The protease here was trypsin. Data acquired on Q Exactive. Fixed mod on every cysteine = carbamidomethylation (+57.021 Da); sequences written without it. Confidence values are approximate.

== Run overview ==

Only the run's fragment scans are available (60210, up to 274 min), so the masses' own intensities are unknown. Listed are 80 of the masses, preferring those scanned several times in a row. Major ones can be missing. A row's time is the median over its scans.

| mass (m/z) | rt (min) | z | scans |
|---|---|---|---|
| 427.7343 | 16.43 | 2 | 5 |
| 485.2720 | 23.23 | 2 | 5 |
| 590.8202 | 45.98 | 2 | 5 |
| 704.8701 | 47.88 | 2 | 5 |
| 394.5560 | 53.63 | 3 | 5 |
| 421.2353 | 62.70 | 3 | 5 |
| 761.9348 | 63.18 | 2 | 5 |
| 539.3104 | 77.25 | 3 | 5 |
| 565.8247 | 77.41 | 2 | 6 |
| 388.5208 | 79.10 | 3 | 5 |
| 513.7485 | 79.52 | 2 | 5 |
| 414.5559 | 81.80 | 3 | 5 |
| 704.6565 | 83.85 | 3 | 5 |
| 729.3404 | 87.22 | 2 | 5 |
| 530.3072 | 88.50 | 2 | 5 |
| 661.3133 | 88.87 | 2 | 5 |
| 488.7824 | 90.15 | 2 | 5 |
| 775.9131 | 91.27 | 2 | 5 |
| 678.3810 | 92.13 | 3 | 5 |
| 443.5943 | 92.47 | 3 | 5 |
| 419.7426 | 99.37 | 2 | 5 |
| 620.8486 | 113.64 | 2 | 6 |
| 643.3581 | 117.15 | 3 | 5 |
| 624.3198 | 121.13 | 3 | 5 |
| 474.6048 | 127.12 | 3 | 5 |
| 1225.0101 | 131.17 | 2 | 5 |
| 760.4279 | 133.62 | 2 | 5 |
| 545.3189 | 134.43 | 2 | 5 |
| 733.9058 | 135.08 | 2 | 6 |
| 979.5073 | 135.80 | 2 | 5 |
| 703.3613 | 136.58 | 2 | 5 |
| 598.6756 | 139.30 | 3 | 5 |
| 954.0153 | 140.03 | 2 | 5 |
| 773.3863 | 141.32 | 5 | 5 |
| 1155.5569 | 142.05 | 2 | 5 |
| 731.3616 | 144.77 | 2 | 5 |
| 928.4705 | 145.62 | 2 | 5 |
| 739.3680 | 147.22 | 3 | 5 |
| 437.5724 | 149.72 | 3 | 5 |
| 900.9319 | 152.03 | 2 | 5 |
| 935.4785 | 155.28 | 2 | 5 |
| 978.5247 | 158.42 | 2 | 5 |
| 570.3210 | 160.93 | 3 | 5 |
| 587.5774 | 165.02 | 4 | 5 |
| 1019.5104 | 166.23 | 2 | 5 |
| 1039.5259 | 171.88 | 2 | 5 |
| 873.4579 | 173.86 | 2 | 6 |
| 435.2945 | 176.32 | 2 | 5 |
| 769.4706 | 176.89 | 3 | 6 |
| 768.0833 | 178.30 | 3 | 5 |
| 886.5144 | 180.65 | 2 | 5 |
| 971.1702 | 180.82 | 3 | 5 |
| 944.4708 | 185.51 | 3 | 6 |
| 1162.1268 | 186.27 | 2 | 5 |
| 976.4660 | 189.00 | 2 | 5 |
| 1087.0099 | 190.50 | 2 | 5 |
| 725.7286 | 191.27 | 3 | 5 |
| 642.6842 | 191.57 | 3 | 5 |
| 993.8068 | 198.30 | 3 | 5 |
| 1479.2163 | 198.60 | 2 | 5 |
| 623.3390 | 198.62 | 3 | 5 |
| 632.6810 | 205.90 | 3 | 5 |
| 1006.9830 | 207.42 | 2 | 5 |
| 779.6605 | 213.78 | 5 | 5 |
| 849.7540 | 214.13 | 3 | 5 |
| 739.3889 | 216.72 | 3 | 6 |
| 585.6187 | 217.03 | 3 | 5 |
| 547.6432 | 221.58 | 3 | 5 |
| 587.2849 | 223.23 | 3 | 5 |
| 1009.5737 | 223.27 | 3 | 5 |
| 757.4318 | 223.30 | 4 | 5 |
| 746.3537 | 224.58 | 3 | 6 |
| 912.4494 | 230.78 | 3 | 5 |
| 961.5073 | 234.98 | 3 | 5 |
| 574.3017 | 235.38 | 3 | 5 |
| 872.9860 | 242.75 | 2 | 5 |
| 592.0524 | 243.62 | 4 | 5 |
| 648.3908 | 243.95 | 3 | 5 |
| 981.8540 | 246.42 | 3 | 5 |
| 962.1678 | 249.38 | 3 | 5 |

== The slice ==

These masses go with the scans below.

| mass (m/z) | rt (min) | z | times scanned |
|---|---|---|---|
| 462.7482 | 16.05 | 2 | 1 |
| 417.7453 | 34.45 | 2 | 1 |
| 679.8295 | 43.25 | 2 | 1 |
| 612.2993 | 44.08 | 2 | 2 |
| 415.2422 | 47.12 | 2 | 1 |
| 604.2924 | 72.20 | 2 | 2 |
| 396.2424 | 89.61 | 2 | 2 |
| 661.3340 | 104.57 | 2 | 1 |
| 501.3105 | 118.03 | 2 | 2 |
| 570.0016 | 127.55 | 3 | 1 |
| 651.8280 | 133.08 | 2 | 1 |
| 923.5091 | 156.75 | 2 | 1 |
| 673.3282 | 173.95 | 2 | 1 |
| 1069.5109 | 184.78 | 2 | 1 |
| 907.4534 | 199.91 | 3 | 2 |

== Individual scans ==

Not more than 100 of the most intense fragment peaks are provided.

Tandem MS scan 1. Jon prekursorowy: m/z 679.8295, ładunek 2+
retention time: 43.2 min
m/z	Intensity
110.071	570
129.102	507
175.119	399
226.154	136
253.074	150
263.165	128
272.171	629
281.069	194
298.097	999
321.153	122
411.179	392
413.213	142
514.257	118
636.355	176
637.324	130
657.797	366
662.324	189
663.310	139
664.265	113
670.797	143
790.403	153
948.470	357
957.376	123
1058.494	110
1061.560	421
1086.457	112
Top hit: CHLSALYTHEK (prob. 99%)
Peak annotations:
  110.071 immonium H
  129.102 y1-H2O
  298.097 b2
  411.179 b3
  413.213 y3
  514.257 y4
  790.403 y6
  948.470 y8
  1061.560 y9

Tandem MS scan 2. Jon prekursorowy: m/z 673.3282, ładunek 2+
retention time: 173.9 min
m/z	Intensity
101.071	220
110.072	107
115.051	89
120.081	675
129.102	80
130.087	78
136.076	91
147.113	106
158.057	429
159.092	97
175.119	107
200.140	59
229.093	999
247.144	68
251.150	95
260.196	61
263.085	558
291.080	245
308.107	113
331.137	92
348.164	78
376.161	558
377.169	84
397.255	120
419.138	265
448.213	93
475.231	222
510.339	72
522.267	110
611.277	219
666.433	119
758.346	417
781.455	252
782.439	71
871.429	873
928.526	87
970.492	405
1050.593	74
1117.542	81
Top hit: (carb)-NAFVIFYSGER (prob. 90%)
Peak annotations:
  120.081 immonium F
  136.076 immonium Y
  158.057 b1
  175.119 y1
  229.093 b2
  247.144 internal FV
  348.164 a3
  376.161 b3
  448.213 y4
  475.231 b4
  611.277 y5
  758.346 y6
  871.429 y7
  970.492 y8

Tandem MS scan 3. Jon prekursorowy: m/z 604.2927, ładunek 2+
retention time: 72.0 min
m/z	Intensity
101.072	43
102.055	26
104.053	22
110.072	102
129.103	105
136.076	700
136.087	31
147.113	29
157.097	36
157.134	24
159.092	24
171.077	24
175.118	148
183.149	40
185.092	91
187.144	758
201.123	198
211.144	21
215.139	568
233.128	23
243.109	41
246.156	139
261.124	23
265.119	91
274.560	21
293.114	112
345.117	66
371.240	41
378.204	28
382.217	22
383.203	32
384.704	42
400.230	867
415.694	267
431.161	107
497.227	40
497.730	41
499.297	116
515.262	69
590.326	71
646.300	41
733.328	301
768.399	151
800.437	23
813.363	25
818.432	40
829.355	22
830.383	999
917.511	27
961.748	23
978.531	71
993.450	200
Top hit: TLYPSMDPQR (prob. 99%)
Peak annotations:
  101.072 immonium Q
  104.053 immonium M
  136.076 immonium Y
  157.097 internal PS-CO
  175.118 y1
  185.092 internal PS
  187.144 a2
  215.139 b2
  233.128 internal YP-CO
  261.124 internal YP
  378.204 b3
  382.217 y3-H2O
  383.203 y3-NH3
  400.230 y3
  415.694 y7(2+)
  431.161 internal PSMD
  497.227 y8(2+)
  497.730 y8(2+) isotope
  515.262 y4
  646.300 y5
  733.328 y6
  813.363 y7-NH3
  830.383 y7
  993.450 y8

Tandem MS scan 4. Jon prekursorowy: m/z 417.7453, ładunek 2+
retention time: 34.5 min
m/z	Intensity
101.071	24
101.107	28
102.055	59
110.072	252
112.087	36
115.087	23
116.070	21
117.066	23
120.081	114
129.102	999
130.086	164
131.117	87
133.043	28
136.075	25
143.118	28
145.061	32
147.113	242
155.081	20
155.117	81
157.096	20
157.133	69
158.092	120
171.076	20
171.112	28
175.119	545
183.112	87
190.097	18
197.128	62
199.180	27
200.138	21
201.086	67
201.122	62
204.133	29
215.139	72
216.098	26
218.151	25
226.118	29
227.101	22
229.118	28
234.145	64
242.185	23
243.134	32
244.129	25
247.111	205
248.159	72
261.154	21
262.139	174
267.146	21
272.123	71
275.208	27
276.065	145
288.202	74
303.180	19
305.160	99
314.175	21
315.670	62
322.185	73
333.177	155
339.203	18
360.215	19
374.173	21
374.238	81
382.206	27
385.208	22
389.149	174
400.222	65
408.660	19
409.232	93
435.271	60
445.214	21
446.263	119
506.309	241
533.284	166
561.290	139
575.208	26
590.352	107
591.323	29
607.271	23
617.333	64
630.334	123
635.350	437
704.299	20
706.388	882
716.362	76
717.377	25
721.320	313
Top hit: (carb)-TAIAFLR (prob. 85%)
Peak annotations:
  112.087 immonium R-NH3
  117.066 a1
  120.081 immonium F
  145.061 b1
  158.092 y1-NH3
  175.119 y1
  216.098 b2
  288.202 y2
  382.206 b4-H2O
  400.222 b4
  409.232 precursor-NH3(2+)
  435.271 y3
  506.309 y4

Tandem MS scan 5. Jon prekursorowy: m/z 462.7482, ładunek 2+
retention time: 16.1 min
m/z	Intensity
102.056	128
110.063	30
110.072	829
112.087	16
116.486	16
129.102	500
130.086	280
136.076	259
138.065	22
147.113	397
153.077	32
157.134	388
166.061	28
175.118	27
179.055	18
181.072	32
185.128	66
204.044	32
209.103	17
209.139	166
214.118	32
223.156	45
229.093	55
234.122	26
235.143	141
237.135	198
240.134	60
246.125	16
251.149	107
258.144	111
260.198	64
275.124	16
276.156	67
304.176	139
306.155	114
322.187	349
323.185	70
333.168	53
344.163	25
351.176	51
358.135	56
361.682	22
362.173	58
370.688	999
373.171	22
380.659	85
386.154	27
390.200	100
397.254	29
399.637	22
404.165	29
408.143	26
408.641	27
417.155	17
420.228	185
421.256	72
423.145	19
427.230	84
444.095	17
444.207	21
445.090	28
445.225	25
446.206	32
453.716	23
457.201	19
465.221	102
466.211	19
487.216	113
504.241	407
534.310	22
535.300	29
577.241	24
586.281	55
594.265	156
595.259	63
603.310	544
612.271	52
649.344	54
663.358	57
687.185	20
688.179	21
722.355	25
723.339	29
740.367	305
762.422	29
Top hit: ALHVNNEK (prob. 99%)
Peak annotations:
  102.056 immonium E
  110.072 immonium H
  129.102 y1-H2O
  130.086 y1-NH3
  147.113 y1
  157.134 a2
  185.128 b2
  209.139 internal HV-CO
  214.118 internal VN
  223.156 internal LH-CO
  229.093 internal NN
  237.135 internal HV
  251.149 internal LH
  258.144 y2-H2O
  276.156 y2
  304.176 b3-H2O
  322.187 b3
  351.176 internal HVN
  358.135 internal NNE
  361.682 y6-H2O(2+)
  362.173 y6-NH3(2+)
  370.688 y6(2+)
  373.171 y3-NH3
  390.200 y3
  421.256 b4
  427.230 y7(2+)
  457.201 internal VNNE
  465.221 internal HVNN
  487.216 y4-NH3
  504.241 y4
  535.300 b5
  586.281 y5-NH3
  603.310 y5
  649.344 b6
  722.355 y6-H2O
  723.339 y6-NH3
  740.367 y6

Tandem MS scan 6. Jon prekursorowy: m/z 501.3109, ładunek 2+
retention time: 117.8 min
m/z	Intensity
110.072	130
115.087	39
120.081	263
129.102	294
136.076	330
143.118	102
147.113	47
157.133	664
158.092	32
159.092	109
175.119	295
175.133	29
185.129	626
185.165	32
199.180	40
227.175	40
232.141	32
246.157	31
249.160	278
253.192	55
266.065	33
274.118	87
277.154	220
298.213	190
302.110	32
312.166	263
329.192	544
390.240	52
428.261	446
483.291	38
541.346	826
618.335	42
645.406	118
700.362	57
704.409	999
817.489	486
Top hit: ALLYLVPGR (prob. 99%)
Peak annotations:
  136.076 immonium Y
  157.133 a2
  158.092 y1-NH3
  175.119 y1
  185.129 b2
  199.180 internal LL-CO
  227.175 internal LL
  232.141 y2
  249.160 internal LY-CO
  277.154 internal LY
  298.213 b3
  312.166 y3-NH3
  329.192 y3
  390.240 internal LLY
  428.261 y4
  541.346 y5
  704.409 y6
  817.489 y7

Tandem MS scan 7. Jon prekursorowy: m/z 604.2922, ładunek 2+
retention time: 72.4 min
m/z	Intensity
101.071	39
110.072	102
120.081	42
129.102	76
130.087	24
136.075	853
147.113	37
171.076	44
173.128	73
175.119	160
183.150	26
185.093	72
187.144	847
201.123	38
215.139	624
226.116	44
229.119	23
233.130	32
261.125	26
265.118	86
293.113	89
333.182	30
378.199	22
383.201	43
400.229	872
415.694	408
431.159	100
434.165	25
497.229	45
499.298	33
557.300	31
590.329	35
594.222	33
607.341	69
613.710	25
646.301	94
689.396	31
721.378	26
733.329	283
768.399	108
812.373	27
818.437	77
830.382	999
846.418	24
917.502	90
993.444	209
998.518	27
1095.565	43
The same precursor as scan 3 and at about the same time. Shared peaks include that scan's y1, y3, y5, y6, y7, y7(2+), y8 and y8(2+).
Top hit: TLYPSMDPQR (prob. 99%)
Peak annotations:
  101.071 immonium Q
  136.075 immonium Y
  175.119 y1
  185.093 internal PS
  187.144 a2
  215.139 b2
  226.116 internal PQ
  233.130 internal YP-CO
  261.125 internal YP
  378.199 b3
  383.201 y3-NH3
  400.229 y3
  415.694 y7(2+)
  431.159 internal PSMD
  497.229 y8(2+)
  646.301 y5
  733.329 y6
  812.373 y7-H2O
  830.382 y7
  993.444 y8

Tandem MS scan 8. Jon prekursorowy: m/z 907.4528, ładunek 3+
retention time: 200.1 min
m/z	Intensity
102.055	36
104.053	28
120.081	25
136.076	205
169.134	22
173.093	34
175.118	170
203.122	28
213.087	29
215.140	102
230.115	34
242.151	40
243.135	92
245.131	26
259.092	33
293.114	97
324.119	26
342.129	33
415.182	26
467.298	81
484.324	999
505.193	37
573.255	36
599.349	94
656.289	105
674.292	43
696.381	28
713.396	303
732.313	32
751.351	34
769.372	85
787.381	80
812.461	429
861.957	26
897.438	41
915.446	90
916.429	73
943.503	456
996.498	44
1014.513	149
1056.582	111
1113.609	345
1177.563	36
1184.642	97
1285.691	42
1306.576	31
Top hit: LEGDSATIQVYEETAGLMVNDPVLR (prob. 99%)
Peak annotations:
  102.055 immonium E
  104.053 immonium M
  136.076 immonium Y
  173.093 internal AT
  175.118 y1
  213.087 internal DP
  215.140 a2
  230.115 internal TAG
  242.151 internal IQ
  243.135 b2
  245.131 internal LM
  259.092 internal EE
  293.114 internal YE
  415.182 b4
  467.298 y4-NH3
  484.324 y4
  573.255 b6
  599.349 y5
  656.289 b7-H2O
  674.292 b7
  713.396 y6
  769.372 b8-H2O
  787.381 b8
  812.461 y7
  897.438 b9-H2O
  915.446 b9
  943.503 y8
  996.498 b10-H2O
  1014.513 b10
  1056.582 y9
  1113.609 y10
  1177.563 b11
  1184.642 y11
  1285.691 y12

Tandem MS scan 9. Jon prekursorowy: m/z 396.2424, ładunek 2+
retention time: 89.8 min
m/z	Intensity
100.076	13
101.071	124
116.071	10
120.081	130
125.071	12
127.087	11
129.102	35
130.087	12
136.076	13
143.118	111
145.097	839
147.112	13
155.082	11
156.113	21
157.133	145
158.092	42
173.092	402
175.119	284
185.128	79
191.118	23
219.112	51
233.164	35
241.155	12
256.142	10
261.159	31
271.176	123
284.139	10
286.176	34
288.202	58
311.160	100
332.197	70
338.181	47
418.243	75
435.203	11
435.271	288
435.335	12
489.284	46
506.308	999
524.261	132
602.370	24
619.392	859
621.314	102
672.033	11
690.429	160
Against scan 4, this peptide measures about 43.01 Da lighter. The peaks in common include that scan's y1, y2, y3 and y4. Shifted by that mass: scan 4's b2 to 173.092.
Top hit: TAIAFLR (prob. 99%)
Peak annotations:
  120.081 immonium F
  145.097 a2
  155.082 b2-H2O
  157.133 internal AI-CO
  158.092 y1-NH3
  173.092 b2
  175.119 y1
  185.128 internal AI
  191.118 internal AF-CO
  219.112 internal AF
  233.164 internal FL-CO
  261.159 internal FL
  271.176 y2-NH3
  286.176 b3
  288.202 y2
  332.197 internal IAF
  418.243 y3-NH3
  435.271 y3
  489.284 y4-NH3
  506.308 y4
  602.370 y5-NH3
  619.392 y5
  690.429 y6

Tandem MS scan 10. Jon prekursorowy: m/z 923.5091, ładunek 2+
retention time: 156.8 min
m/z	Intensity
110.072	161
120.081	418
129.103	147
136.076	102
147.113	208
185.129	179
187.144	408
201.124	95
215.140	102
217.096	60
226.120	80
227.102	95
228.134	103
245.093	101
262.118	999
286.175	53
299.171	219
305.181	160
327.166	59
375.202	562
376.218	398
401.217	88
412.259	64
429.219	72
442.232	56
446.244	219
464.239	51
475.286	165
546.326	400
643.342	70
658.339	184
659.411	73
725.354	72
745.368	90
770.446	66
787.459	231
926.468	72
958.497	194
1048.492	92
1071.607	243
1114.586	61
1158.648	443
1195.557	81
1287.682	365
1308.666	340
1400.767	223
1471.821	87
Top hit: FNLALESGNIQIAVASAK (prob. 99%)
Peak annotations:
  120.081 immonium F
  129.103 y1-H2O
  147.113 y1
  185.129 internal LA
  201.124 y2-NH3
  228.134 internal NL
  245.093 b2-NH3
  262.118 b2
  299.171 internal NLA
  305.181 y3
  375.202 b3
  376.218 y4
  429.219 b4-NH3
  446.244 b4
  475.286 y5
  546.326 y6
  659.411 y7
  770.446 y8-NH3
  787.459 y8
  1071.607 y11
  1158.648 y12
  1287.682 y13
  1400.767 y14
  1471.821 y15

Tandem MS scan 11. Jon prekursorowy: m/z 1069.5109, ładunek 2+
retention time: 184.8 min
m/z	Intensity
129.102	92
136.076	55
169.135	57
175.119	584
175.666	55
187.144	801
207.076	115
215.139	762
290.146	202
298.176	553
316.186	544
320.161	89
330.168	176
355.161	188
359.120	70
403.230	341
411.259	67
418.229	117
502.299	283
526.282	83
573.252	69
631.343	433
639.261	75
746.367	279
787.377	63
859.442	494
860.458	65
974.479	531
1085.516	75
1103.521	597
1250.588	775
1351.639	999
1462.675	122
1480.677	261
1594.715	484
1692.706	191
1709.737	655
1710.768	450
Top hit: TLTIDNETFEDLDEVIDR (prob. 99%)
Peak annotations:
  175.119 y1
  187.144 a2
  215.139 b2
  290.146 y2
  298.176 b3-H2O
  316.186 b3
  330.168 internal TID
  359.120 internal DNE
  403.230 y3
  411.259 b4-H2O
  502.299 y4
  526.282 b5-H2O
  631.343 y5
  746.367 y6
  787.377 b7
  859.442 y7
  974.479 y8
  1085.516 y9-H2O
  1103.521 y9
  1250.588 y10
  1351.639 y11
  1462.675 y12-H2O
  1480.677 y12
  1594.715 y13
  1692.706 y14-NH3
  1709.737 y14

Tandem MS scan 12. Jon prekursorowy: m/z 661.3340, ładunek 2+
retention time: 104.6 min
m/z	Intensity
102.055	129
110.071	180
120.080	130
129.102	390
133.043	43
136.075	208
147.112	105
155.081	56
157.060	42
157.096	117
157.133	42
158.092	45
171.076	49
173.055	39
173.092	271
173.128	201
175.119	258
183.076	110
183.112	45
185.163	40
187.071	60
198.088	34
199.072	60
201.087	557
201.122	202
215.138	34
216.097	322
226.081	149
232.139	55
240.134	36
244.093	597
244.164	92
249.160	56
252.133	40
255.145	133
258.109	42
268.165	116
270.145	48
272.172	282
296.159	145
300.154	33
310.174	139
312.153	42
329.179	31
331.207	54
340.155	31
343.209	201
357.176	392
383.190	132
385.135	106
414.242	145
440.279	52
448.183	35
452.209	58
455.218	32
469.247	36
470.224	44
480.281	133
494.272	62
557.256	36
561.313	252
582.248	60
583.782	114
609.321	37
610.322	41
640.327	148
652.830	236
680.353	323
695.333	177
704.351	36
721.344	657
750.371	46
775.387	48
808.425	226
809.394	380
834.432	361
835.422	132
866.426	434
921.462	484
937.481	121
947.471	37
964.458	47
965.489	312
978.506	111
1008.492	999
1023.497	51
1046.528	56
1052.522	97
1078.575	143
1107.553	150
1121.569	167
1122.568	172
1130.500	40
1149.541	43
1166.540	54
Top hit: EAISSICFAAPR (prob. 99%)
Peak annotations:
  102.055 a1
  120.080 immonium F
  133.043 immonium C(cam)
  158.092 y1-NH3
  173.092 a2
  173.128 internal IS-CO
  175.119 y1
  183.076 b2-H2O
  183.112 internal IS-H2O
  201.087 b2
  201.122 internal IS
  240.134 internal AAP
  255.145 y2-NH3
  272.172 y2
  296.159 b3-H2O
  343.209 y3
  383.190 b4-H2O
  414.242 y4
  448.183 internal SSIC
  470.224 b5-H2O
  561.313 y5
  721.344 y6
  834.432 y7
  921.462 y8
  1008.492 y9
  1121.569 y10
  1122.568 y10 isotope

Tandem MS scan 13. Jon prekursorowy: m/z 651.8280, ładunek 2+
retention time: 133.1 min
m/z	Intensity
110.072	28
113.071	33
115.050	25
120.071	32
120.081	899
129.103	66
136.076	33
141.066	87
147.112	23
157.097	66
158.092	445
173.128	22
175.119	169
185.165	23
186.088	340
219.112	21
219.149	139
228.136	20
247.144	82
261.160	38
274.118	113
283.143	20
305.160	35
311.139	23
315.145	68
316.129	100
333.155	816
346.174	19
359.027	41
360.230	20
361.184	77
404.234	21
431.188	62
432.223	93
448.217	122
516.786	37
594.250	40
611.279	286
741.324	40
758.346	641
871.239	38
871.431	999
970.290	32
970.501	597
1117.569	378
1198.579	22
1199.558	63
Relative to scan 2, this peptide measures about 43.00 Da lighter. Recurring here: that scan's y1, y4, y5, y6, y7 and y8. Moved by the same mass: scan 2's b2 to 186.088, b3 to 333.155, b4 to 432.223.
Top hit: NAFVIFYSGER (prob. 99%)
Peak annotations:
  120.081 immonium F
  136.076 immonium Y
  158.092 a2
  175.119 y1
  186.088 b2
  219.112 internal AF
  219.149 internal FV-CO
  247.144 internal FV
  261.160 internal IF
  283.143 internal FY-CO
  305.160 a3
  311.139 internal FY
  315.145 b3-H2O
  316.129 b3-NH3
  333.155 b3
  360.230 internal FVI
  361.184 y3
  431.188 y4-NH3
  432.223 b4
  448.217 y4
  594.250 y5-NH3
  611.279 y5
  741.324 y6-NH3
  758.346 y6
  871.431 y7
  970.501 y8
  1117.569 y9

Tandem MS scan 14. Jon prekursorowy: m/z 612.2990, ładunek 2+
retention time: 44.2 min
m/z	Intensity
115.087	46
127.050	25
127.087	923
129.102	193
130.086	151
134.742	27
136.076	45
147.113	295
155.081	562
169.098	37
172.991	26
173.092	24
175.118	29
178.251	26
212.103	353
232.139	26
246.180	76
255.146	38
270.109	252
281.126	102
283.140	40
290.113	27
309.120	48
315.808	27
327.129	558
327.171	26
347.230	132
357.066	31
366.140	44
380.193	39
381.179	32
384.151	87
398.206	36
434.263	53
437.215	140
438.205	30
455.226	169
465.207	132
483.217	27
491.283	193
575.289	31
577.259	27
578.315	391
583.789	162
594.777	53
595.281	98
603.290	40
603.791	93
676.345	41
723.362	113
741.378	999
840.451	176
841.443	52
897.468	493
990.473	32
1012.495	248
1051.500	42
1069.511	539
Top hit: GPGDGVYSGSTVK (prob. 99%)
Peak annotations:
  127.087 a2
  129.102 y1-H2O
  130.086 y1-NH3
  136.076 immonium Y
  147.113 y1
  155.081 b2
  212.103 b3
  246.180 y2
  270.109 internal PGD
  309.120 b4-H2O
  327.129 b4
  347.230 y3
  366.140 b5-H2O
  384.151 b5
  434.263 y4
  455.226 a6
  465.207 b6-H2O
  483.217 b6
  491.283 y5
  578.315 y6
  583.789 y12(2+)
  603.290 precursor-H2O(2+)
  603.791 precursor-NH3(2+)
  723.362 y7-H2O
  741.378 y7
  840.451 y8
  897.468 y9
  1012.495 y10
  1051.500 y11-H2O
  1069.511 y11

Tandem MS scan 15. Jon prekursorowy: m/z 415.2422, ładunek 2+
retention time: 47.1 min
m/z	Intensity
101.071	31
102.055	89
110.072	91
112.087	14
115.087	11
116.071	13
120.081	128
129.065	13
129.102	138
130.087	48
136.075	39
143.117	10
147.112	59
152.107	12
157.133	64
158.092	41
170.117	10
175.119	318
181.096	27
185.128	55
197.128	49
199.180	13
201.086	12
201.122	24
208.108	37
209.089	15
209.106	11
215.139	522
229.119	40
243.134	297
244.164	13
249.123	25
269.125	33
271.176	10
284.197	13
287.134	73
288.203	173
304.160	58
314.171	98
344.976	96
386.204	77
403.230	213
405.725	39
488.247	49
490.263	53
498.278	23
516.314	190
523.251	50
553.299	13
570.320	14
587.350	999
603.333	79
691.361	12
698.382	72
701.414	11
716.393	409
Top hit: LEAIVER (prob. 65%) or IEAIVER (prob. 30%)
Peak annotations under the best match:
  102.055 immonium E
  112.087 immonium R-NH3
  157.133 internal AI-CO
  158.092 y1-NH3
  175.119 y1
  185.128 internal AI
  201.086 internal EA
  201.122 internal VE-CO
  215.139 a2
  229.119 internal VE
  243.134 b2
  284.197 internal AIV
  287.134 y2-NH3
  304.160 y2
  314.171 b3
  386.204 y3-NH3
  403.230 y3
  516.314 y4
  570.320 y5-NH3
  587.350 y5
  698.382 y6-H2O
  716.393 y6

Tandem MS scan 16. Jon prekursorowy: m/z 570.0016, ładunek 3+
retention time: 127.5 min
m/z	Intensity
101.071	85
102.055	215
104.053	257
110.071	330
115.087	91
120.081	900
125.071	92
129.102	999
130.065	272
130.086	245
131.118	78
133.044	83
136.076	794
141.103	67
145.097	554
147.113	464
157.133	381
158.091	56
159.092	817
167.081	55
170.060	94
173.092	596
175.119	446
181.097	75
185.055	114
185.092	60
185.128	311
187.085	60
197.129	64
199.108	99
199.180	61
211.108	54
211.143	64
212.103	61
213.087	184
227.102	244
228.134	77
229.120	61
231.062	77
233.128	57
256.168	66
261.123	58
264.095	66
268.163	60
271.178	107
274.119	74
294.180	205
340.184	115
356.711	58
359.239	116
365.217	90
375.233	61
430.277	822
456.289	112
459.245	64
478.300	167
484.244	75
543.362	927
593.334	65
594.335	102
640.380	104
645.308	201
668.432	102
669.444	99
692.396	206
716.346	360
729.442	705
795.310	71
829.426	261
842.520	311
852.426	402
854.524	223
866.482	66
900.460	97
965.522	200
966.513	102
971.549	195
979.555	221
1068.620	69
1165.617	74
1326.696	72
Top hit: not identified

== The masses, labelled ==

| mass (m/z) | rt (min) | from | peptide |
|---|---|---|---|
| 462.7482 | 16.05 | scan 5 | ALHVNNEK |
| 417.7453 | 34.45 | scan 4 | (carb)-TAIAFLR |
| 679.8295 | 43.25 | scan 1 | CHLSALYTHEK |
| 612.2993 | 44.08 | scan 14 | GPGDGVYSGSTVK |
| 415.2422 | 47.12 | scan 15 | LEAIVER (I or L uncertain) |
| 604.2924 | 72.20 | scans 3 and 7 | TLYPSMDPQR |
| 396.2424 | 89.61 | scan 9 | TAIAFLR |
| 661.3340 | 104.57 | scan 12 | EAISSICFAAPR |
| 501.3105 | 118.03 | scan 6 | ALLYLVPGR |
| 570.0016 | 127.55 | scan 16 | no label |
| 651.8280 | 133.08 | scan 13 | NAFVIFYSGER |
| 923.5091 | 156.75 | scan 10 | FNLALESGNIQIAVASAK |
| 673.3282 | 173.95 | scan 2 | (carb)-NAFVIFYSGER |
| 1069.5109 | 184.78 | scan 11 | TLTIDNETFEDLDEVIDR |
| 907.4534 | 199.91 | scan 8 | LEGDSATIQVYEETAGLMVNDPVLR |